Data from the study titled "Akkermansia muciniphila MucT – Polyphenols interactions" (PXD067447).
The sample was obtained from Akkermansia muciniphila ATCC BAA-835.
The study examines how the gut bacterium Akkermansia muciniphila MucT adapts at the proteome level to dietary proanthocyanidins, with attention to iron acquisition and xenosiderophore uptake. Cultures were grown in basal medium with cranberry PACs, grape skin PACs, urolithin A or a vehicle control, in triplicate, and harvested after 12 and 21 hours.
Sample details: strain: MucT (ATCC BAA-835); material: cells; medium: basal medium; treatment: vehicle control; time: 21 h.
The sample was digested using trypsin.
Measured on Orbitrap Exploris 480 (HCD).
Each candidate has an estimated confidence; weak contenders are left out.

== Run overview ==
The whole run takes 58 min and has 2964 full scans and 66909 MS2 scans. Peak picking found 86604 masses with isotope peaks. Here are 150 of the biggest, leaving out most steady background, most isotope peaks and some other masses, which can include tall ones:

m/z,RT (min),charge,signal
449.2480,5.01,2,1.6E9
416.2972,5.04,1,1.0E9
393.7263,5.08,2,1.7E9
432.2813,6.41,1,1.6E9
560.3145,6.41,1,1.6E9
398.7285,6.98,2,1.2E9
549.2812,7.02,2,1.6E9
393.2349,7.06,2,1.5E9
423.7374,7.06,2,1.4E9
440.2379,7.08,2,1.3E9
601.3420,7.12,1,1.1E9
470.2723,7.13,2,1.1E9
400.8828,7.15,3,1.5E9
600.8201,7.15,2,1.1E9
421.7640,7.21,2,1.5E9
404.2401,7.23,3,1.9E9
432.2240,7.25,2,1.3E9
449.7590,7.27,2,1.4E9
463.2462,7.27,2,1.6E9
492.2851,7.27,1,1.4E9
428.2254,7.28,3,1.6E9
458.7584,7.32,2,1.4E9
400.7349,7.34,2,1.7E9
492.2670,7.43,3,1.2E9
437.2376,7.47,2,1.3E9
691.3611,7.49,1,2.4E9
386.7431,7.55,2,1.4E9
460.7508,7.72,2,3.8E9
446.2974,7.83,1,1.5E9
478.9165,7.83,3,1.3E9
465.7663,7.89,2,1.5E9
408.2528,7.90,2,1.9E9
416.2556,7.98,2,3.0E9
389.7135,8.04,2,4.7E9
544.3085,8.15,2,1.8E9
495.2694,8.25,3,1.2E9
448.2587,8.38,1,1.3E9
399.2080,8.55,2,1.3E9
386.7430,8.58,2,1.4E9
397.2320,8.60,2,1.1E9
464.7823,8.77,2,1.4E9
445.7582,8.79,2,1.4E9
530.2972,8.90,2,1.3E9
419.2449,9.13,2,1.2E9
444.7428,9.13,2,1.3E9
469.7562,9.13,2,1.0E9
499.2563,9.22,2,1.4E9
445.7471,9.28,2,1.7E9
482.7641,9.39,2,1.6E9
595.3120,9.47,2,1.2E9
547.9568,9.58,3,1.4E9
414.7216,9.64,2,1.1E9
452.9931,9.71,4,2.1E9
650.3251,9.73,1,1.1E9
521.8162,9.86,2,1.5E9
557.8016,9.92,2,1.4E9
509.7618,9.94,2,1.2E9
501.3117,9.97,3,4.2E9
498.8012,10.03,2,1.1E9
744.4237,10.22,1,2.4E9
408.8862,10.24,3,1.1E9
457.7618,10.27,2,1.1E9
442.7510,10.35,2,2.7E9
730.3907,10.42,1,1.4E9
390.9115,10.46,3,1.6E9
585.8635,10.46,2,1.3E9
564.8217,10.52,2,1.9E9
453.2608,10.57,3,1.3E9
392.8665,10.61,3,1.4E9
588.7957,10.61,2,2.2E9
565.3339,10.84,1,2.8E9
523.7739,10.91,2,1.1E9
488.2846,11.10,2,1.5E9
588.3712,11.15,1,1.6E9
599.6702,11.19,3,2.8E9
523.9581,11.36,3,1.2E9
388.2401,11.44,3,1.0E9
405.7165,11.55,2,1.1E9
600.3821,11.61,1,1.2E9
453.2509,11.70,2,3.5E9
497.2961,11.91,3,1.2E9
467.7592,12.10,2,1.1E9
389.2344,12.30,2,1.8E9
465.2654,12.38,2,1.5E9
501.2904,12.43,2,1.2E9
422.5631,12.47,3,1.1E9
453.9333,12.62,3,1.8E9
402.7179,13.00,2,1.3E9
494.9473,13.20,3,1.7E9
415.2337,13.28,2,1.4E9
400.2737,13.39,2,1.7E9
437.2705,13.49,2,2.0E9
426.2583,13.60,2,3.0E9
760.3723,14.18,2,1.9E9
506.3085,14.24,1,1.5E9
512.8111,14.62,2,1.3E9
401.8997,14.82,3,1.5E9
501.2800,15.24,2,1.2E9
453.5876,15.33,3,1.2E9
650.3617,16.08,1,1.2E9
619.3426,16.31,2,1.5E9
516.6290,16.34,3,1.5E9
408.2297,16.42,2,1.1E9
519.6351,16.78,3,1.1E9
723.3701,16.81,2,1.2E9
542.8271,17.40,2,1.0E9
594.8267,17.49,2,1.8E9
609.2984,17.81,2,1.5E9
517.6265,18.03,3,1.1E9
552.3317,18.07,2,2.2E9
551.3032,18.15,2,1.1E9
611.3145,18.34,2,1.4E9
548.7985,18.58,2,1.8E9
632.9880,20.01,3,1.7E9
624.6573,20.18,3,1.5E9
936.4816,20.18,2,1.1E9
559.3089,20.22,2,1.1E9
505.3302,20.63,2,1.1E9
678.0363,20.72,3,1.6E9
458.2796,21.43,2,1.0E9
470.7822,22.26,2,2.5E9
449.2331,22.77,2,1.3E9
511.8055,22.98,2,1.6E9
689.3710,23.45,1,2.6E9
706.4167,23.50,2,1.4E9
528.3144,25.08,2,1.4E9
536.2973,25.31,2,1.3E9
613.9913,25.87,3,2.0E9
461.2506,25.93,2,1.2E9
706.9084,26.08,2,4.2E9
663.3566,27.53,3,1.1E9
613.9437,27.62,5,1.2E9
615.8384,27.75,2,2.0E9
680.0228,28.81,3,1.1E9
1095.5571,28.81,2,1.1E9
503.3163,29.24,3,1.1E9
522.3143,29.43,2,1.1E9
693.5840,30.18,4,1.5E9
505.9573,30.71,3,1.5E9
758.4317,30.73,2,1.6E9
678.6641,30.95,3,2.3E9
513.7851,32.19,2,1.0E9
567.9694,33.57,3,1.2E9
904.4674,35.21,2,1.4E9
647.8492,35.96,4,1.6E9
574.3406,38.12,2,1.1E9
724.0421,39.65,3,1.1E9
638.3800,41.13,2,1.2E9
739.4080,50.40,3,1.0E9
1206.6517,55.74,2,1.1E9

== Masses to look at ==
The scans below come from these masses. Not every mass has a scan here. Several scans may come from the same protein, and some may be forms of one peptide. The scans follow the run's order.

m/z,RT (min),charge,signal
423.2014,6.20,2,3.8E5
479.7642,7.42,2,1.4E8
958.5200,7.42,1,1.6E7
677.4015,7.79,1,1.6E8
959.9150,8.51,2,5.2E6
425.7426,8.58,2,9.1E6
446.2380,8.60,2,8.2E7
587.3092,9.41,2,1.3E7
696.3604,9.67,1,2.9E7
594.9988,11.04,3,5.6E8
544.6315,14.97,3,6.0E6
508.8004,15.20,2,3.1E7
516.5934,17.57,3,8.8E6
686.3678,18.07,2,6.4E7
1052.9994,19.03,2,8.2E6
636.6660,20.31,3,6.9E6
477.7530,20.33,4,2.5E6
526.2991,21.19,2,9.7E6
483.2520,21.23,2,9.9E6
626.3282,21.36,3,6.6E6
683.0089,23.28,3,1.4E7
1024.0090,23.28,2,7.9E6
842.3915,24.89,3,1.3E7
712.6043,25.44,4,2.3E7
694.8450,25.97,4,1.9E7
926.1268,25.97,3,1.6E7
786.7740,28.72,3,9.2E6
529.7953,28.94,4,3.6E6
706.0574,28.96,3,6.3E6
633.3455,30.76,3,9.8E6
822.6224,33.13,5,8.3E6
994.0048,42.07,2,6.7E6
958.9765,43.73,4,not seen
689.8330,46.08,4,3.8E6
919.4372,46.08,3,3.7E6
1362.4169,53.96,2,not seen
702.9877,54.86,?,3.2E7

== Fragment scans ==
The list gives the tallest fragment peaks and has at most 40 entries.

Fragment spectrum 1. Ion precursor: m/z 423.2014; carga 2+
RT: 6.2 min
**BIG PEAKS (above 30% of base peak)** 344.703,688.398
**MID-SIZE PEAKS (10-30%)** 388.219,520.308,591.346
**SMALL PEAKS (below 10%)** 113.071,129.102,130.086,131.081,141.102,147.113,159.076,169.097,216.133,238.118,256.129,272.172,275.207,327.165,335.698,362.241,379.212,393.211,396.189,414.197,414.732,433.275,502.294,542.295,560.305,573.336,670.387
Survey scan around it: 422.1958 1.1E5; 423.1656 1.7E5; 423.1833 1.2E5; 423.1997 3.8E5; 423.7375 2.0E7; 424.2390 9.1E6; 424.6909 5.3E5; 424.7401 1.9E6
Annotated peaks: none made
Peptide: unknown
Several fragments fit a peptide of similar m/z: ASPASASKK, charge 2, m/z 423.74; its peaks: y1 147.113, b2 159.076, b3 256.129, y2 275.207, b4 327.165, y3 362.241, b5 414.197, y4 433.275, y5 520.308, y6 591.346, y7 688.398

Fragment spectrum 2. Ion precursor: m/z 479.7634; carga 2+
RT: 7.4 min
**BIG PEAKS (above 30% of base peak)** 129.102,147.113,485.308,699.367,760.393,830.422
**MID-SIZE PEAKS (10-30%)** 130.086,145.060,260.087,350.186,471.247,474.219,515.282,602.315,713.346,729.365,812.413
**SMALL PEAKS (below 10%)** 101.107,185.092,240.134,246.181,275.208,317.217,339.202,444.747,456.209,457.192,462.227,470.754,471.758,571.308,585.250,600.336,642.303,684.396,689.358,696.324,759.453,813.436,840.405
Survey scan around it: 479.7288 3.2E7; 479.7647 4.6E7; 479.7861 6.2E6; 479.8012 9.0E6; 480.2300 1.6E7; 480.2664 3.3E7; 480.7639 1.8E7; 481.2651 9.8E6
Annotated peaks:
a1 101.107
y1-H2O 129.102
y1-NH3 130.086
y1 147.113
int. PAA 240.134
y2 246.181
y3 317.217
int. PAAV 339.202
b4-H2O 456.209
b4-NH3 457.192
precursor-H2O++ 470.754
precursor-NH3++ 471.247
b4 474.219
y5 485.308
y6 600.336
b6 642.303
b7-NH3 696.324
b7 713.346
b8 812.413
y8 830.422
Peptide: KTEDPAAVK
Conf.: confident, 99%
From: SSS sodium solute transporter superfamily (Amuc_0970, B2UQR7)
Apparently also in the isolation window: SGDPSPSSPK, charge 2, m/z 479.73; its peaks: b2 145.060, b3 260.087, y5 515.282, y6 602.315, y7 699.367

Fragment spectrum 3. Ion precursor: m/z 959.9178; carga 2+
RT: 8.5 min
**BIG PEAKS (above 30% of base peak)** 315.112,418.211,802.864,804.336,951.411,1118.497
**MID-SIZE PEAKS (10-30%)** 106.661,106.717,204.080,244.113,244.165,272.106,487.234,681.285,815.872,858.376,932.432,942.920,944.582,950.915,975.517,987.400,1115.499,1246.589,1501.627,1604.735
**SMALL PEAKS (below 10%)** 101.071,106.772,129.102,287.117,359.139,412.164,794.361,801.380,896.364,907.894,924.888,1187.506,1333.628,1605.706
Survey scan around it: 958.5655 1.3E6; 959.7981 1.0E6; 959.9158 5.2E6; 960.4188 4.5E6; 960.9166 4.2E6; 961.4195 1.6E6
Annotated peaks: none made
Peptide: no confident match

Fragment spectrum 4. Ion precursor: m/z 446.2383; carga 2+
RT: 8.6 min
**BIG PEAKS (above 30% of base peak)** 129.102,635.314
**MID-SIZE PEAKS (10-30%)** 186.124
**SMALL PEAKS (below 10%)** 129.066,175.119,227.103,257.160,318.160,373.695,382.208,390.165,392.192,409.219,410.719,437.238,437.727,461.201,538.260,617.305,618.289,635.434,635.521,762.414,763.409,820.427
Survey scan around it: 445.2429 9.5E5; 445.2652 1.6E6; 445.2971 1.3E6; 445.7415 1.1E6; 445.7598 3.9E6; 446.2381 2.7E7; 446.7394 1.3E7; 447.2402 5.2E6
Annotated peaks: none made
Peptide: unassigned

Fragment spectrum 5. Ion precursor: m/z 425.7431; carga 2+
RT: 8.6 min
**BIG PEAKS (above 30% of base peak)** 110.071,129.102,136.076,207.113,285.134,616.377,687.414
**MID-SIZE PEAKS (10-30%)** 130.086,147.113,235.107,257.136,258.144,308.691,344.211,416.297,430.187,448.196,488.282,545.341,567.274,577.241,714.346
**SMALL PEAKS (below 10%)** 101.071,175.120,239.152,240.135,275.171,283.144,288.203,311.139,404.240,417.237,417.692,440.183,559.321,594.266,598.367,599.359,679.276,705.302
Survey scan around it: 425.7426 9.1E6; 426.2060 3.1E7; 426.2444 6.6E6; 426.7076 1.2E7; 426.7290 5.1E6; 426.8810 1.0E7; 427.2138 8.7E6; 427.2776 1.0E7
Annotated peaks:
y1-H2O 129.102
y1-NH3 130.086
imm. Y 136.076
y1 147.113
a2 207.113
b2 235.107
y5++ 308.691
y6++ 344.211
y3 416.297
y4 545.341
y5-H2O 598.367
y5 616.377
y6 687.414
Peptide: YAAEIRK
Conf.: confident, 99%
From: SSS sodium solute transporter superfamily (Amuc_0970, B2UQR7)

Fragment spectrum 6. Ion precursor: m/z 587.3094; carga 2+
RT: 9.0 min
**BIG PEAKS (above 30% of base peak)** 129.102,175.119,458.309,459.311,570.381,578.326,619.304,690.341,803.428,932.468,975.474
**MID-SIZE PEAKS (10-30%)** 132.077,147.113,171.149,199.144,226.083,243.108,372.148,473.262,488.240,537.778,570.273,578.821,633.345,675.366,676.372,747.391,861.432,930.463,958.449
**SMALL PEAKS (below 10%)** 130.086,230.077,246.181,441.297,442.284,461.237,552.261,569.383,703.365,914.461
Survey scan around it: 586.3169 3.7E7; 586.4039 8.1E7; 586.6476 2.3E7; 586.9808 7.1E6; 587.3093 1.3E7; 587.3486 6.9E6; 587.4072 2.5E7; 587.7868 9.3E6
Annotated peaks:
a2 171.149
y1 175.119
b2 199.144
y8++ 488.240
y9++ 537.778
y5 633.345
y6 747.391
y7 861.432
y8-NH3 958.449
y8 975.474
Peptide: VVNNNGSWKR
Conf.: probable, 90%
Apparently also in the isolation window: NQELASANEAK, charge 2, m/z 587.79; its peaks: y1 147.113, b2 243.108, b3 372.148, y4 461.237, y6 619.304, y7 690.341, y8 803.428, y9 932.468

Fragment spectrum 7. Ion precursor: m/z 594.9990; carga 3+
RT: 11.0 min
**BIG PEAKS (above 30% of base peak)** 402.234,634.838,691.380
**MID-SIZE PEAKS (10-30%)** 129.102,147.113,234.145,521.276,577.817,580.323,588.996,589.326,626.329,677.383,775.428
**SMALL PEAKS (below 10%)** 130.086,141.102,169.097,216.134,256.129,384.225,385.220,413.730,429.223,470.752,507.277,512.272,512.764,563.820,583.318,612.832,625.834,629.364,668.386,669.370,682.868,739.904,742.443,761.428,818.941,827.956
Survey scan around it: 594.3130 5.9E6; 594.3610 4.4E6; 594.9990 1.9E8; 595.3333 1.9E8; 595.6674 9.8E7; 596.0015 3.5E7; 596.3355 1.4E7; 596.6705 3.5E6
Annotated peaks:
y1-H2O 129.102
y1-NH3 130.086
y1 147.113
int. PSA 256.129
y4-H2O 384.225
y4 402.234
precursor-H2O+++ 588.996
precursor-NH3+++ 589.326
b12-H2O++ 625.834
b12-NH3++ 626.329
b12++ 634.838
b13-NH3++ 682.868
b13++ 691.380
b14++ 739.904
b16++ 818.941
Peptide: RTVDGWLSAGKPIPSAK
Conf.: likely, 80%
Next best: other - unlikely, 20%
From: Peptidase S24/S26A/S26B/S26C domain-containing protein (CXU22_12150, A0A2N8HBV9), if the peptide is right

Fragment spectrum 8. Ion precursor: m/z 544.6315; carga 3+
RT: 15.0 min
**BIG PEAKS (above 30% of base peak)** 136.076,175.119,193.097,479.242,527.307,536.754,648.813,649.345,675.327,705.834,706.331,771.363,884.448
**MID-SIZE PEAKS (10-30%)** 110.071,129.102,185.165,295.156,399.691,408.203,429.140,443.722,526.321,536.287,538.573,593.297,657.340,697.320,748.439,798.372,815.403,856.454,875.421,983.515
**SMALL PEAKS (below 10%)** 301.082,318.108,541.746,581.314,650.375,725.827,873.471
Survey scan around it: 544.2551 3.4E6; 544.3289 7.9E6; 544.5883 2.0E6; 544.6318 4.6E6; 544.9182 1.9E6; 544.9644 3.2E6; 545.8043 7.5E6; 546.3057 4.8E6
Annotated peaks:
y1-H2O 129.102
y4 536.287
b6-NH3 697.320
y6 748.439
b7 771.363
a8 856.454
b8 884.448
b9 983.515
Peptide: LREEEGGLVLC[+71.0371]SKK
Conf.: unlikely, 30%
Next best: other - likely, 70%
From: Antitoxin SocA-like Panacea domain-containing protein (Amuc_0327, B2UMW1), if the peptide is right

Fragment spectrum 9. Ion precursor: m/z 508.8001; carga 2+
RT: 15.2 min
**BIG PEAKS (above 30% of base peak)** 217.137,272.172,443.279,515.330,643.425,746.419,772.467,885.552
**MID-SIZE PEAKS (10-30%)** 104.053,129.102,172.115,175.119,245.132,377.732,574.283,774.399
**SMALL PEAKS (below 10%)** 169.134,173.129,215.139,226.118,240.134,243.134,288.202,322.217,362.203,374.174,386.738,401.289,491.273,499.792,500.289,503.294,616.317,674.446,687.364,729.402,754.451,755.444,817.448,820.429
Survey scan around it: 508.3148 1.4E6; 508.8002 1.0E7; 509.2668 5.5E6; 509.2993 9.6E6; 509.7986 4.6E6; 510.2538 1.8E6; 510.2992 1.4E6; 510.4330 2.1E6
Annotated peaks:
imm. M 104.053
y1 175.119
int. LE-CO 215.139
a2 217.137
int. LE 243.134
b2 245.132
y2 288.202
y5++ 322.217
b3 374.174
y6-H2O++ 377.732
y6++ 386.738
y3 401.289
y7++ 443.279
precursor-H2O++ 499.792
precursor-NH3++ 500.289
y4 515.330
b5 616.317
y5 643.425
b6 729.402
y6-H2O 754.451
y6-NH3 755.444
y6 772.467
y7 885.552
Peptide: MLEKNLIR
Conf.: confident, 99%
From: Antitoxin SocA-like Panacea domain-containing protein (Amuc_0327, B2UMW1)

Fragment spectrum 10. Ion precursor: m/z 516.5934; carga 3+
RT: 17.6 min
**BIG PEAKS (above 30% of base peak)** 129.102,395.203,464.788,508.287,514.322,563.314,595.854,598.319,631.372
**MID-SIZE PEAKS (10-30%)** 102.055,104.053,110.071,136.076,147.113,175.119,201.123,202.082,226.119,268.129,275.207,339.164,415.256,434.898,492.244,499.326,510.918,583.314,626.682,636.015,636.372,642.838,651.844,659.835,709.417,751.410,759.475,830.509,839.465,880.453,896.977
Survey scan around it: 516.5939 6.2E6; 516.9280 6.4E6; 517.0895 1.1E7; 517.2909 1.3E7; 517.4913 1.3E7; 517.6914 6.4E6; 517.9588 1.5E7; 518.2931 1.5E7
Annotated peaks:
imm. E 102.055
imm. M 104.053
imm. H 110.071
imm. Y 136.076
y1 175.119
y3 395.203
y11+++ 434.898
y4 508.287
precursor-NH3+++ 510.918
y10++ 583.314
y11-H2O++ 642.838
y11++ 651.844
y6 751.410
y7 880.453
Peptide: MNHTALEDKLGYR
Conf.: confident, 99%
From: Ribonuclease 3 (rnc, B2UPF8)

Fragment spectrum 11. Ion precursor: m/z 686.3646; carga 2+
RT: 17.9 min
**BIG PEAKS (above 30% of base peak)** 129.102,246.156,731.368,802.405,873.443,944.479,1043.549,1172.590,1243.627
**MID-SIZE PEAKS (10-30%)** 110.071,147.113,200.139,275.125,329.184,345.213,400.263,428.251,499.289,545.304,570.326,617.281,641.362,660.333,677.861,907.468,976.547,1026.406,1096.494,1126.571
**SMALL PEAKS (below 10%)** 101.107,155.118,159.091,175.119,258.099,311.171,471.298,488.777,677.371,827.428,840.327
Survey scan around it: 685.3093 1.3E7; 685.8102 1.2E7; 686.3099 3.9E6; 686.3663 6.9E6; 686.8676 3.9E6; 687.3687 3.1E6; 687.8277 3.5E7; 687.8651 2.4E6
Annotated peaks:
a1 101.107
y1 175.119
b2 200.139
y2 246.156
b3-H2O 311.171
b3 329.184
b4 428.251
b5 499.289
y5 545.304
b6 570.326
b7 641.362
y6 660.333
y7 731.368
y8 802.405
b9 827.428
y9 873.443
y10 944.479
y11 1043.549
b12 1126.571
y12 1172.590
y13 1243.627
Peptide: KAEVAAAADALDAR
Conf.: confident, 99%
From: Ribonuclease 3 (rnc, B2UPF8)

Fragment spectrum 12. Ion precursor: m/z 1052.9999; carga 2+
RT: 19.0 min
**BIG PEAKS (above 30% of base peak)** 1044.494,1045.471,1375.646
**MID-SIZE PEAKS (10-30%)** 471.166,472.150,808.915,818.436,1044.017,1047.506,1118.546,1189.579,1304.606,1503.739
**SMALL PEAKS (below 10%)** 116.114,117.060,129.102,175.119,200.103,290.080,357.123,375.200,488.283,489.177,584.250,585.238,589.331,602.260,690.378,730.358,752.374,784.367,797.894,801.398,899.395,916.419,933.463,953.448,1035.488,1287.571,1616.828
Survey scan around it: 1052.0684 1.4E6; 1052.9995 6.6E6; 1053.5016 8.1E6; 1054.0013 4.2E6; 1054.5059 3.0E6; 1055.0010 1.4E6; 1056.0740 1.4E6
Annotated peaks:
y1 175.119
b2 200.103
int. CAD 290.080
b4-NH3 357.123
y3 375.200
b5-H2O 471.166
b5-NH3 472.150
y4 488.283
b5 489.177
b6-H2O 584.250
b6-NH3 585.238
y5 589.331
b6 602.260
y6 690.378
b7 730.358
y14++ 752.374
b8-NH3 784.367
b8 801.398
y15++ 808.915
y7 818.436
b9-NH3 899.395
b9 916.419
y8 933.463
y18++ 953.448
precursor-NH3++ 1044.494
y9 1047.506
y10 1118.546
y11 1189.579
b13 1287.571
y12 1304.606
y13 1375.646
y14 1503.739
y15 1616.828
Peptide: QACADLKADAANDQTTLAER
Conf.: confident, 99%
From: SSS sodium solute transporter superfamily (Amuc_0970, B2UQR7)

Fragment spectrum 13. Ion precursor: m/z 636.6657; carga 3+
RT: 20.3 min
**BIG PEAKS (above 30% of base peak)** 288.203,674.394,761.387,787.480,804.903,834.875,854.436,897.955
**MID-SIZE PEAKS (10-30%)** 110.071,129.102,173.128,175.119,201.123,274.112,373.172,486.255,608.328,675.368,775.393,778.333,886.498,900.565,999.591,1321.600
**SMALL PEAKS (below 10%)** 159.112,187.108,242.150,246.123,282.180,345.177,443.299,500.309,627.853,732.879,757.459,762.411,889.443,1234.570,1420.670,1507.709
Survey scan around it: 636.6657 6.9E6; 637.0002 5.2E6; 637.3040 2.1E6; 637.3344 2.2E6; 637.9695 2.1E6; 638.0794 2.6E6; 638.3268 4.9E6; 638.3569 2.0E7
Annotated peaks:
int. SV-CO 159.112
a2 173.128
y1 175.119
int. SV 187.108
b2 201.123
b3-H2O 282.180
y2 288.203
y10++ 675.368
y11++ 732.879
y12++ 761.387
y13++ 804.903
y14++ 854.436
y15-NH3++ 889.443
y15++ 897.955
Peptide: LSVSGDEYLEQRKDIR
Conf.: confident, 99%
From: TolC family protein (Amuc_0354, B2UMY7)

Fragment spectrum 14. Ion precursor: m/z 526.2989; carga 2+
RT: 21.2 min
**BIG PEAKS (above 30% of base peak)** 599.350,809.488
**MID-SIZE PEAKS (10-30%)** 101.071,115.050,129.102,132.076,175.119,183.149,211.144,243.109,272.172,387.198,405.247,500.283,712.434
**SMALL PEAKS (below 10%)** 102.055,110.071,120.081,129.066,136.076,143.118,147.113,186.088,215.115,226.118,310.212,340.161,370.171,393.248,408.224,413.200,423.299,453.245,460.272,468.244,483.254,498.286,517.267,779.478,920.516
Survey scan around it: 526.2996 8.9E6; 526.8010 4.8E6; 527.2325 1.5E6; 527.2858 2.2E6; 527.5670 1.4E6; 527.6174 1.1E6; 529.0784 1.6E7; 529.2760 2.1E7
Annotated peaks:
imm. Q 101.071
b2 115.050
y1 175.119
int. PI-CO 183.149
int. GQ 186.088
int. PI 211.144
a3 215.115
int. QP 226.118
b3 243.109
int. PIV 310.212
b4 340.161
y3-NH3 370.171
y3 387.198
y7++ 405.247
int. PIVL 423.299
b5 453.245
y8-H2O++ 460.272
y4-NH3 483.254
y4 500.283
y5 599.350
y6 712.434
y7 809.488
y8-NH3 920.516
Peptide: GGQPIVLPDR
Conf.: confident, 99%
From: SSS sodium solute transporter superfamily (Amuc_0970, B2UQR7)

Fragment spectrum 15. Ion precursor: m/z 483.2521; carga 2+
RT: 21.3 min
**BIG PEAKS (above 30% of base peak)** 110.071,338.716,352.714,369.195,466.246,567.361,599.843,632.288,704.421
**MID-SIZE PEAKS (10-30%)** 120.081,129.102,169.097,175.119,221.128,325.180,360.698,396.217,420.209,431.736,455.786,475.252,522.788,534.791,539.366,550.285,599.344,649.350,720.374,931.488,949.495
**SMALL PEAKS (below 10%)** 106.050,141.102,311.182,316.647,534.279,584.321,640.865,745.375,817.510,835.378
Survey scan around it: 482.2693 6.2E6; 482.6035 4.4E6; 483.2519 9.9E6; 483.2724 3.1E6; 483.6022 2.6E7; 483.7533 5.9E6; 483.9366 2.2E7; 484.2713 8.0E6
Annotated peaks:
y1 175.119
y5++ 369.195
y4-NH3 534.279
y6-NH3 835.378
Peptide: LDWGRYR
Conf.: likely, 80%
Next best: other - unlikely, 20%
From: TolC family protein (Amuc_0354, B2UMY7), if the peptide is right
Apparently also in the isolation window: PRLSIHLPDGSEK, charge 3, m/z 483.60; its peaks: y4 420.209, b5 567.361, y6 632.288, b6 704.421, y7 745.375, b7 817.510

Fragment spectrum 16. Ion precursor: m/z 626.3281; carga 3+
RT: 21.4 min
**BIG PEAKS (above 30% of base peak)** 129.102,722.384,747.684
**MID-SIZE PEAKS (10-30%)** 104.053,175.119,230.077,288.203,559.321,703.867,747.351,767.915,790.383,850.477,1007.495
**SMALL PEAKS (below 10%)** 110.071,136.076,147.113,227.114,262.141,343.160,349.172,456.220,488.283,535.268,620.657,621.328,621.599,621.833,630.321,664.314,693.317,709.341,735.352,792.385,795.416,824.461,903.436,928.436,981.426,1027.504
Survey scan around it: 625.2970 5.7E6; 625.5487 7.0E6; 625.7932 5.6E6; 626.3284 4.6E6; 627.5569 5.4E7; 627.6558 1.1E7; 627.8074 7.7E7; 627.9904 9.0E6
Annotated peaks:
imm. Y 136.076
y1 175.119
b2 230.077
y2 288.203
b3 343.160
y4 488.283
y5 559.321
precursor-NH3+++ 620.657
y12++ 703.867
y6 722.384
y13++ 767.915
y14++ 824.461
y7 850.477
b8 928.436
b9 1027.504
Peptide: NDLKEQAEVKYAAEIR
Conf.: confident, 99%
From: SSS sodium solute transporter superfamily (Amuc_0970, B2UQR7)

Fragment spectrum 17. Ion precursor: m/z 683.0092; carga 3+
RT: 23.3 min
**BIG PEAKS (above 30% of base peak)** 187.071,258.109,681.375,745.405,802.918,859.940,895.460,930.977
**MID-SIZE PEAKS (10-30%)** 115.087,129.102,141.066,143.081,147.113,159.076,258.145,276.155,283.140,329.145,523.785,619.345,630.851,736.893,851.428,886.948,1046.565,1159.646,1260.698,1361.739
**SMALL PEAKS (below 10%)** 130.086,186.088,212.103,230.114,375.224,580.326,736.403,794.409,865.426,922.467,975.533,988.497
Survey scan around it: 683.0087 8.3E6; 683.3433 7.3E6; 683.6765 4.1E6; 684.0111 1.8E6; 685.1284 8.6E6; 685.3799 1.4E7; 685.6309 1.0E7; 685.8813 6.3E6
Annotated peaks:
int. AA-CO 115.087
y1-H2O 129.102
y1-NH3 130.086
int. AA 143.081
y1 147.113
a2 159.076
int. AN 186.088
b2 187.071
a3 230.114
b3 258.109
y2-H2O 258.145
y2 276.155
b4 329.145
y3 375.224
y9++ 523.785
y10++ 580.326
y5 619.345
y11++ 630.851
y12++ 681.375
y13-H2O++ 736.403
y13-NH3++ 736.893
y13++ 745.405
y14-NH3++ 794.409
y14++ 802.918
y15-NH3++ 851.428
y15++ 859.940
y16-NH3++ 886.948
y16++ 895.460
y17-NH3++ 922.467
y17++ 930.977
y8 975.533
y18++ 988.497
y9 1046.565
y10 1159.646
y11 1260.698
y12 1361.739
Peptide: ADAANDQTTLAERAPFVEK
Conf.: confident, 99%
From: SSS sodium solute transporter superfamily (Amuc_0970, B2UQR7)

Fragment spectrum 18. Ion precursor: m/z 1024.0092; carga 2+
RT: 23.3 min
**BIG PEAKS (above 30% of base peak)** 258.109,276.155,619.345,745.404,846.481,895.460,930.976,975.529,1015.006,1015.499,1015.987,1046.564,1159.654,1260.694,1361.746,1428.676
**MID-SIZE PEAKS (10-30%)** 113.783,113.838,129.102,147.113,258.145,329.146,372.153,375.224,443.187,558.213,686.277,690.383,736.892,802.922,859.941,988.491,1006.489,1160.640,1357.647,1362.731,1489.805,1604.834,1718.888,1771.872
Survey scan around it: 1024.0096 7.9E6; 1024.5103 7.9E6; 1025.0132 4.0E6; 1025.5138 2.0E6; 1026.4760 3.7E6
The same neutral mass as scan 17, in a different charge state and at about the same time. Shared peaks include that scan's y11, y12, y13++, y14++, y15++, y16++, y17++ and y18++.
Annotated peaks:
y1-H2O 129.102
y1 147.113
b3 258.109
y2-H2O 258.145
y2 276.155
b4 329.146
int. DAAN 372.153
y3 375.224
b5 443.187
b6 558.213
y5 619.345
b7 686.277
y6 690.383
y13-NH3++ 736.892
y13++ 745.404
y14++ 802.922
y7 846.481
y15++ 859.941
y16++ 895.460
y17++ 930.976
y8 975.529
y18++ 988.491
precursor-H2O++ 1015.006
precursor-NH3++ 1015.499
y9 1046.564
y10 1159.654
y11 1260.694
b13 1357.647
y12 1361.746
b14 1428.676
y13 1489.805
y14 1604.834
y15 1718.888
b17 1771.872
Peptide: ADAANDQTTLAERAPFVEK
Conf.: confident, 99%
From: SSS sodium solute transporter superfamily (Amuc_0970, B2UQR7)

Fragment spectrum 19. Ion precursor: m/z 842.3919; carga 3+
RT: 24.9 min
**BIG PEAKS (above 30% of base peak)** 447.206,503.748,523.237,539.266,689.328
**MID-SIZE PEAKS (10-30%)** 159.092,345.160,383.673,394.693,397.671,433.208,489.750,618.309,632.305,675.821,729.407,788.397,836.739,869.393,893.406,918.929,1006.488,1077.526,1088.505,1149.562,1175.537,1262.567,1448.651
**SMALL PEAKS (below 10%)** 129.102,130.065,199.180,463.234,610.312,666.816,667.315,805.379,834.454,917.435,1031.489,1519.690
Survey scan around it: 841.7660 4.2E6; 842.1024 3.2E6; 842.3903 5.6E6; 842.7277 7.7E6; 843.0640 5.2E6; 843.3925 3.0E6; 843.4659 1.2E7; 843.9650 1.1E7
Annotated peaks: none made
Peptide: not identified

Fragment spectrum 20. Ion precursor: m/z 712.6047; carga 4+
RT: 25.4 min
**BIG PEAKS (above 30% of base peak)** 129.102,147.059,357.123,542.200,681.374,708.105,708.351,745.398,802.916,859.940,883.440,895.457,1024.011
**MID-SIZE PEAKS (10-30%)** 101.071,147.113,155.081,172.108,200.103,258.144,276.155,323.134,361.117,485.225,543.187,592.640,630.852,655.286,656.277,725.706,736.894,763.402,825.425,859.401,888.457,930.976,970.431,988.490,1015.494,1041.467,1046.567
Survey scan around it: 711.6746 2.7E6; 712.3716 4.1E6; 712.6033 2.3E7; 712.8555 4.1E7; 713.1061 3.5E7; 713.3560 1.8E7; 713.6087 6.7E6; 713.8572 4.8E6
Relative to scan 17, this peptide measures about 800.38 Da heavier. The peaks in common include scan 17's y11++, y12++, y13++, y14++, y15++, y16++, y17++ and y18++.
Annotated peaks:
a1 101.071
y1-H2O 129.102
y1 147.113
a2 172.108
b2 200.103
y2-H2O 258.144
y2 276.155
b3-NH3 357.123
int. C[+71.0371]AD 361.117
b9-H2O++ 485.225
b5-H2O 542.200
b5-NH3 543.187
y11++ 630.852
b6-H2O 655.286
b6-NH3 656.277
y12++ 681.374
precursor-H2O++++ 708.105
precursor-NH3++++ 708.351
y20+++ 725.706
y13-NH3++ 736.894
y13++ 745.398
y21+++ 763.402
y14++ 802.916
y23+++ 825.425
y15++ 859.940
y24+++ 883.440
y16++ 895.457
y17++ 930.976
b9-NH3 970.431
y18++ 988.490
y19-NH3++ 1015.494
y19++ 1024.011
b10-NH3 1041.467
y9 1046.567
Peptide: QAC[+71.0371]ADLKADAANDQTTLAERAPFVEK
Conf.: likely, 70%
Next best: other - unlikely, 30%
From: SSS sodium solute transporter superfamily (Amuc_0970, B2UQR7), if the peptide is right

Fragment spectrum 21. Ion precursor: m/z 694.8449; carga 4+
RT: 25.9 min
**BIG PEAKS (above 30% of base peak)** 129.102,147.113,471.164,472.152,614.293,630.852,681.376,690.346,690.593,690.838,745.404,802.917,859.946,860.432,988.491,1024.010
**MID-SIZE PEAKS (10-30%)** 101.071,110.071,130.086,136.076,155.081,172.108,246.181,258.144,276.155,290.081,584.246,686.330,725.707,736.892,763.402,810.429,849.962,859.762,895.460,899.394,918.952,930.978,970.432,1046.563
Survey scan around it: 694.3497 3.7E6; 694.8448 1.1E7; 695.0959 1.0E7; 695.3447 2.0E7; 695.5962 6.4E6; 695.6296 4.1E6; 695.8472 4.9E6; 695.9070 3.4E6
Compared with scan 17, this peptide measures about 729.34 Da heavier. The peaks in common include that scan's y11++, y12++, y13++, y14++, y15++, y16++, y17++ and y18++.
Annotated peaks:
a1 101.071
y1-H2O 129.102
y1-NH3 130.086
y1 147.113
a2 172.108
y2-H2O 258.144
y2 276.155
int. CAD 290.081
b5-H2O 471.164
b5-NH3 472.152
b6-H2O 584.246
y11++ 630.852
y12++ 681.376
precursor-H2O++++ 690.346
precursor-NH3++++ 690.593
precursor-NH3++++ isotope 690.838
y20+++ 725.707
y13-NH3++ 736.892
y13++ 745.404
y21+++ 763.402
y14++ 802.917
y24+++ 859.762
y15++ 859.946
y16++ 895.460
b9-NH3 899.394
y17++ 930.978
b10-NH3 970.432
y18++ 988.491
y19++ 1024.010
y9 1046.563
Peptide: QACADLKADAANDQTTLAERAPFVEK
Conf.: confident, 99%
From: SSS sodium solute transporter superfamily (Amuc_0970, B2UQR7)

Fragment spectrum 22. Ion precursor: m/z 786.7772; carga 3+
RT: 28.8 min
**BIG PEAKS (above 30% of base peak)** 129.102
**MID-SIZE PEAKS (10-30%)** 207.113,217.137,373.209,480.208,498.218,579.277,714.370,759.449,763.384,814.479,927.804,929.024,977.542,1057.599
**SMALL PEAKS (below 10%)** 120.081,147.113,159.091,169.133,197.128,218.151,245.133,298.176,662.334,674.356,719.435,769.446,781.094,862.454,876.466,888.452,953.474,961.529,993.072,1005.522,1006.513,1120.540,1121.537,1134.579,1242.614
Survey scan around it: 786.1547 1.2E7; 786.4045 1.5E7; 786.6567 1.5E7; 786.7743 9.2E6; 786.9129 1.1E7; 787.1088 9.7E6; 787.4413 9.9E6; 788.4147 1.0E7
Against scan 9, the neutral mass is about 1341.72 Da heavier. The peaks in common include scan 9's b2. Moved by the same mass, divided by the ion's charge: that scan's y5++ to 993.072 (y18++ here), y6++ to 1057.599 (y19++ here).
Annotated peaks:
y1-H2O 129.102
y1 147.113
a2 217.137
y2 218.151
b2 245.133
b12++ 714.370
y7 719.435
precursor-NH3+++ 781.094
b15-NH3++ 862.454
y17++ 929.024
y18++ 993.072
y19++ 1057.599
Peptide: MLEKNLIRANEDIVTVSTIAK
Conf.: probable, 90%
From: Antitoxin SocA-like Panacea domain-containing protein (Amuc_0327, B2UMW1)
Apparently also in the isolation window: SFKPVTPSNRYKVWPSFDEITTSTPEK, charge 4, m/z 786.15; its peaks: y3 373.209, y6 662.334, y7 763.384, y8 876.466, y10 1120.540

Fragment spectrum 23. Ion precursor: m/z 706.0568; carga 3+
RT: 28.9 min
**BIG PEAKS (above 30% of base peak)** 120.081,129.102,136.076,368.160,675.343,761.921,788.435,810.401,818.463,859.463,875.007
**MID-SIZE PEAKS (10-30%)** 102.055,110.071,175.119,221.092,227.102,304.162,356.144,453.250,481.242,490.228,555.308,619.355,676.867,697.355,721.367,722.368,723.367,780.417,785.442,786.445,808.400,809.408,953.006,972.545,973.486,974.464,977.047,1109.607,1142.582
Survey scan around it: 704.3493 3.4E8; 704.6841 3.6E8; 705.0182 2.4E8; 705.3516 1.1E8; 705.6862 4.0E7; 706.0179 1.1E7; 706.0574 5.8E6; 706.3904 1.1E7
Annotated peaks:
imm. E 102.055
imm. H 110.071
imm. F 120.081
imm. Y 136.076
y1 175.119
b2 221.092
y2 304.162
b3 368.160
a4 453.250
b4 481.242
y4 490.228
y10++ 555.308
y11++ 619.355
y6 675.343
y12++ 676.867
y14++ 761.921
y15++ 818.463
y8 859.463
y16++ 875.007
y9 972.545
y18++ 977.047
y10 1109.607
Peptide: YGFILGLDKHIALGKGEER
Conf.: confident, 99%
From: Ribonuclease 3 (rnc, B2UPF8)

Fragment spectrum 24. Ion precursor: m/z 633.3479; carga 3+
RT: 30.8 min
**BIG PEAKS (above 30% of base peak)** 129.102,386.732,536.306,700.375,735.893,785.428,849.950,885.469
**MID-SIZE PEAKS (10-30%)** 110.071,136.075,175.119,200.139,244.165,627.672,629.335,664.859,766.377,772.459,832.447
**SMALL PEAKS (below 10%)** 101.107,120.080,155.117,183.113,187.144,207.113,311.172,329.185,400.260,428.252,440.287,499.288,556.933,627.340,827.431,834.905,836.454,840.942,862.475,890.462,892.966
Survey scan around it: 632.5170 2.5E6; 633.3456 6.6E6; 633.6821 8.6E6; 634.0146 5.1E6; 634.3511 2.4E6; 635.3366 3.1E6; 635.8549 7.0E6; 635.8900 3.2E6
Against scan 11, the neutral mass is about 526.31 Da heavier. The peaks in common include that scan's b2, b3, b4, b5, b9 and y1. Moved by the same mass: that scan's y2 to 772.459 (y6 here).
Annotated peaks:
a1 101.107
y1 175.119
b2-NH3 183.113
b2 200.139
b3-H2O 311.172
b3 329.185
y6++ 386.732
b4 428.252
b5 499.288
y9++ 536.306
precursor-H2O+++ 627.340
precursor-NH3+++ 627.672
y11++ 629.335
y12++ 664.859
y13++ 700.375
y14++ 735.893
y6 772.459
y15++ 785.428
b9 827.431
y16-H2O++ 840.942
y16++ 849.950
y17++ 885.469
Peptide: KAEVAAAADALDARAWLR
Conf.: confident, 99%
From: Ribonuclease 3 (rnc, B2UPF8)

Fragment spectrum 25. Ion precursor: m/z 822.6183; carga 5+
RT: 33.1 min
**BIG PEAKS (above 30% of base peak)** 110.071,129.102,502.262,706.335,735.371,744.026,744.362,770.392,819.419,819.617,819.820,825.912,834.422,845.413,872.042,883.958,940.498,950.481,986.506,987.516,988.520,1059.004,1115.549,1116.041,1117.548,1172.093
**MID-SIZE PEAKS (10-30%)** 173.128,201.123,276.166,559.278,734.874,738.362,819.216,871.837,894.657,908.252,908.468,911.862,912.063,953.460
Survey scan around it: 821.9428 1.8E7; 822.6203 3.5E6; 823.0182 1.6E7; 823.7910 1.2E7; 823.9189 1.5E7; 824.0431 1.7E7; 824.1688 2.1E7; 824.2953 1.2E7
Annotated peaks:
imm. H 110.071
y2 276.166
y4 502.262
y10++ 559.278
b18+++ 706.335
y13++ 734.874
y13++ isotope 735.371
b19+++ 744.026
b19+++ isotope 744.362
y14++ 770.392
precursor-NH3^5 819.216
precursor-NH3^5 isotope 819.419
precursor-NH3^5 2nd isotope 819.617
precursor-NH3^5 3rd isotope 819.820
y15-NH3++ 825.912
y15++ 834.422
y16++ 883.958
y17++ 940.498
y18-NH3++ 988.520
b18++ 1059.004
b19++ 1115.549
y10 1117.548
b20++ 1172.093
Peptide: MNHTALEDKLGYRFNNPDLLVQALTHPSTDSKPETR
Conf.: probable, 90%
From: Ribonuclease 3 (rnc, B2UPF8)

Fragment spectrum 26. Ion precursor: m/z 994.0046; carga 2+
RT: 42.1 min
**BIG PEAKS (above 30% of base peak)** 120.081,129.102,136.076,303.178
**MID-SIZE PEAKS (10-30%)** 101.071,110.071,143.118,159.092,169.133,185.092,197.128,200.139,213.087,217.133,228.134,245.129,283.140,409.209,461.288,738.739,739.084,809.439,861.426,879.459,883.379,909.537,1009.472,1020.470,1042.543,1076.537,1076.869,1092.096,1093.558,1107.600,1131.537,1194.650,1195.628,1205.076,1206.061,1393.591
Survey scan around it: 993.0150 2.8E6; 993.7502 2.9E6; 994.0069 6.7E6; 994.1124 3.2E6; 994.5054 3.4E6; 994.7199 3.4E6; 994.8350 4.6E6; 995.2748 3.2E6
Annotated peaks: none made
Peptide: not identified

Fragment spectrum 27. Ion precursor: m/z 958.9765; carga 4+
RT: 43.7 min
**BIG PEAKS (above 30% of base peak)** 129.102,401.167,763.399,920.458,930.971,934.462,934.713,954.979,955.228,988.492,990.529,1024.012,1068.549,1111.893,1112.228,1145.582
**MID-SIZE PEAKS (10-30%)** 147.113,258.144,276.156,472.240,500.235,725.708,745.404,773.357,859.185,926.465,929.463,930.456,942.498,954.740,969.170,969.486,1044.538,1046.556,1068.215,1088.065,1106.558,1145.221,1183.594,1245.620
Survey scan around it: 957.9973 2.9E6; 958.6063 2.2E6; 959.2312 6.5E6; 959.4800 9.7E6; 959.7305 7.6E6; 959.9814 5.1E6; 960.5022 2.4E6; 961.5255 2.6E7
Relative to scan 21, the neutral mass is about 1056.53 Da heavier. Shared peaks include scan 21's y2, y9, y13++, y17++, y18++, y19++, y20+++ and y21+++.
Annotated peaks:
a2 129.102
y1 147.113
a3 258.144
y2 276.156
b4 401.167
a5 472.240
b5 500.235
y20+++ 725.708
y13++ 745.404
y21+++ 763.399
b15++ 773.357
b18-H2O++ 920.458
b18++ 929.463
y17++ 930.971
y18++ 988.492
y19++ 1024.012
y29+++ 1044.538
y9 1046.556
y30+++ 1068.215
y30+++ isotope 1068.549
y20++ 1088.065
y31+++ 1111.893
y31+++ isotope 1112.228
Peptide: VGEDVMANLKQACADLKADAANDQTTLAERAPFVEK
Conf.: probable, 90%
From: SSS sodium solute transporter superfamily (Amuc_0970, B2UQR7)

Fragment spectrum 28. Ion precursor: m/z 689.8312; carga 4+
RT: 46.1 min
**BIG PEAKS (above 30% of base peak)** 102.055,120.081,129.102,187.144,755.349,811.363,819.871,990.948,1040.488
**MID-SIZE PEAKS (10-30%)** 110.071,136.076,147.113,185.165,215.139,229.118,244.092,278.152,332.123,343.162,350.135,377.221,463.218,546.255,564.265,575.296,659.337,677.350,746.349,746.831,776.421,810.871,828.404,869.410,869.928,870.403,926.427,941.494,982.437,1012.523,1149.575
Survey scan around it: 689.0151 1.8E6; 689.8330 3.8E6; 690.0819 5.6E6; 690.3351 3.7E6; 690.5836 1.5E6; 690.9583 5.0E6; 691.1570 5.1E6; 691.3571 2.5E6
Annotated peaks:
imm. E 102.055
imm. H 110.071
imm. F 120.081
y1-H2O 129.102
y1 147.113
a2 187.144
b2 215.139
int. VE 229.118
int. EN 244.092
y2 278.152
int. DSF-H2O 332.123
int. VEN 343.162
int. DSF 350.135
y3 377.221
int. DSFL 463.218
b5-H2O 546.255
b5 564.265
y10++ 575.296
b6-H2O 659.337
b6 677.350
y14-H2O++ 746.349
y14-NH3++ 746.831
y14++ 755.349
b7 776.421
y15-H2O++ 810.871
y15++ 819.871
y7 828.404
y16++ 869.410
y17++ 926.427
y8 941.494
y18-NH3++ 982.437
y18++ 990.948
y9 1012.523
y19++ 1040.488
y10 1149.575
Peptide: LTDSFLVENVEEGCAHAIHNAEVMK
Conf.: possible, 50%
Next best: LTDSFLVENVEEGCAHALHNAEVMK - possible, 50%
The I/L forms fit the peaks equally well.
From: SSS sodium solute transporter superfamily (Amuc_0970, B2UQR7)

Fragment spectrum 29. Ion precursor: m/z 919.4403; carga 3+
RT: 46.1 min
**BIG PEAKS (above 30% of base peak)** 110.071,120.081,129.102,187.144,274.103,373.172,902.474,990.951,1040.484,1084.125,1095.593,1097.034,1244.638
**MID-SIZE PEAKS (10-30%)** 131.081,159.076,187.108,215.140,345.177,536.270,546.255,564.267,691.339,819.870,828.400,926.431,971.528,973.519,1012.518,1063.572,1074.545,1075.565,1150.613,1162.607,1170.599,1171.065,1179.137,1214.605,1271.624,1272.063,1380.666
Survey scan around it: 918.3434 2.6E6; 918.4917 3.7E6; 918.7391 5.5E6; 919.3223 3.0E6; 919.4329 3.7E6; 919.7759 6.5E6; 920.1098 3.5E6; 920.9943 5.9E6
Annotated peaks:
imm. H 110.071
imm. F 120.081
y1-H2O 129.102
a2 187.144
b2 215.140
a5 536.270
b5-H2O 546.255
b5 564.267
y6 691.339
y15++ 819.870
y7 828.400
y17++ 926.431
y18++ 990.951
y9 1012.518
y19++ 1040.484
y20++ 1097.034
y13 1380.666
Peptide: LTDSFLVENVEEGCAHAIHNAEVMK
Conf.: possible, 45%
Next best: LTDSFLVENVEEGCAHALHNAEVMK - possible, 45%
The I/L forms fit the peaks equally well.
From: SSS sodium solute transporter superfamily (Amuc_0970, B2UQR7)

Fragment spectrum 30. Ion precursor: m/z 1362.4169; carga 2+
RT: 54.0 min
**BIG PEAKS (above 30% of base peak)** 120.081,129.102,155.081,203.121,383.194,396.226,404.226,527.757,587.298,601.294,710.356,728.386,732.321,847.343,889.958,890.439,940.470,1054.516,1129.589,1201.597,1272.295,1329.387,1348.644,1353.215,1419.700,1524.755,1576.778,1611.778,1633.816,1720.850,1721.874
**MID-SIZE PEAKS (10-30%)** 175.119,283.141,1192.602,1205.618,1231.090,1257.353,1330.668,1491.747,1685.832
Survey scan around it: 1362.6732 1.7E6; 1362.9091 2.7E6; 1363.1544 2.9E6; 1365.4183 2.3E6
Annotated peaks: none made
Peptide: no reliable match

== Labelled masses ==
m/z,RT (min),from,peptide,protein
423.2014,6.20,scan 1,unknown,-
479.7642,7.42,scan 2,KTEDPAAVK,SSS sodium solute transporter superfamily (B2UQR7)
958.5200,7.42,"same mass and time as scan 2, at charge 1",KTEDPAAVK,SSS sodium solute transporter superfamily (B2UQR7)
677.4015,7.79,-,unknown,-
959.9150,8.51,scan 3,unknown,-
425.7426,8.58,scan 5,YAAEIRK,SSS sodium solute transporter superfamily (B2UQR7)
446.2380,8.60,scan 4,unknown,-
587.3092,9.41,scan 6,VVNNNGSWKR,-
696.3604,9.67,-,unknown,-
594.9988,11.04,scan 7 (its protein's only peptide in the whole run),RTVDGWLSAGKPIPSAK (uncertain),"Peptidase S24/S26A/S26B/S26C domain-containing protein (A0A2N8HBV9), if the peptide is right (rests on one peptide)"
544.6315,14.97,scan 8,LREEEGGLVLC[+71.0371]SKK (only a guess),"Antitoxin SocA-like Panacea domain-containing protein (B2UMW1), if the peptide is right"
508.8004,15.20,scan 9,MLEKNLIR,Antitoxin SocA-like Panacea domain-containing protein (B2UMW1)
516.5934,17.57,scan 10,MNHTALEDKLGYR,rnc
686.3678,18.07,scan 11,KAEVAAAADALDAR,rnc
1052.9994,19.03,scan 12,QACADLKADAANDQTTLAER,SSS sodium solute transporter superfamily (B2UQR7)
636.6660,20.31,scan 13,LSVSGDEYLEQRKDIR,TolC family protein (B2UMY7)
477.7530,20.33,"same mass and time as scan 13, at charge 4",LSVSGDEYLEQRKDIR,TolC family protein (B2UMY7)
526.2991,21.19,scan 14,GGQPIVLPDR,SSS sodium solute transporter superfamily (B2UQR7)
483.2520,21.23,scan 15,LDWGRYR (uncertain),"TolC family protein (B2UMY7), if the peptide is right"
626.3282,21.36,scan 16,NDLKEQAEVKYAAEIR,SSS sodium solute transporter superfamily (B2UQR7)
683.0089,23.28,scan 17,ADAANDQTTLAERAPFVEK,SSS sodium solute transporter superfamily (B2UQR7)
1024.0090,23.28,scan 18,ADAANDQTTLAERAPFVEK,SSS sodium solute transporter superfamily (B2UQR7)
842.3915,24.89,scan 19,unknown,-
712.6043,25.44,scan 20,QAC[+71.0371]ADLKADAANDQTTLAERAPFVEK (uncertain),"SSS sodium solute transporter superfamily (B2UQR7), if the peptide is right"
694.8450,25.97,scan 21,QACADLKADAANDQTTLAERAPFVEK,SSS sodium solute transporter superfamily (B2UQR7)
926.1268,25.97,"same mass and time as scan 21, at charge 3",QACADLKADAANDQTTLAERAPFVEK,SSS sodium solute transporter superfamily (B2UQR7)
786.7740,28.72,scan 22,MLEKNLIRANEDIVTVSTIAK,Antitoxin SocA-like Panacea domain-containing protein (B2UMW1)
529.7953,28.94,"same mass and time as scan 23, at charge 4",YGFILGLDKHIALGKGEER,rnc
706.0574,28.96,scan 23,YGFILGLDKHIALGKGEER,rnc
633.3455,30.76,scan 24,KAEVAAAADALDARAWLR,rnc
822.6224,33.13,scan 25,MNHTALEDKLGYRFNNPDLLVQALTHPSTDSKPETR,rnc
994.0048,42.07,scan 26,unknown,-
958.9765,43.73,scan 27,VGEDVMANLKQACADLKADAANDQTTLAERAPFVEK,SSS sodium solute transporter superfamily (B2UQR7)
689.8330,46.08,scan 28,LTDSFLVENVEEGCAHAIHNAEVMK (I or L uncertain),SSS sodium solute transporter superfamily (B2UQR7)
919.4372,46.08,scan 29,LTDSFLVENVEEGCAHAIHNAEVMK (I or L uncertain),SSS sodium solute transporter superfamily (B2UQR7)
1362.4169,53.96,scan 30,unknown,-
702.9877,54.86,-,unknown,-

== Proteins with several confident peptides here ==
- Scans 2, 5, 12, 14, 16, 17, 18, 21, 27, 28 and 29: 9 peptides of SSS sodium solute transporter superfamily (Amuc_0970, B2UQR7). These scans cover residues 431-455, 463-523 and 726-735 of its 765 residues. Scan 20 may belong here too.
- Scans 9 and 22: 2 peptides of Antitoxin SocA-like Panacea domain-containing protein (Amuc_0327, B2UMW1). These scans cover residues 1-21 of its 195 residues. Scan 8 may belong here too.
- Scans 10, 11, 23, 24 and 25: 5 peptides of Ribonuclease 3 (rnc, B2UPF8). These scans cover residues 1-36, 86-104 and 211-228 of its 231 residues.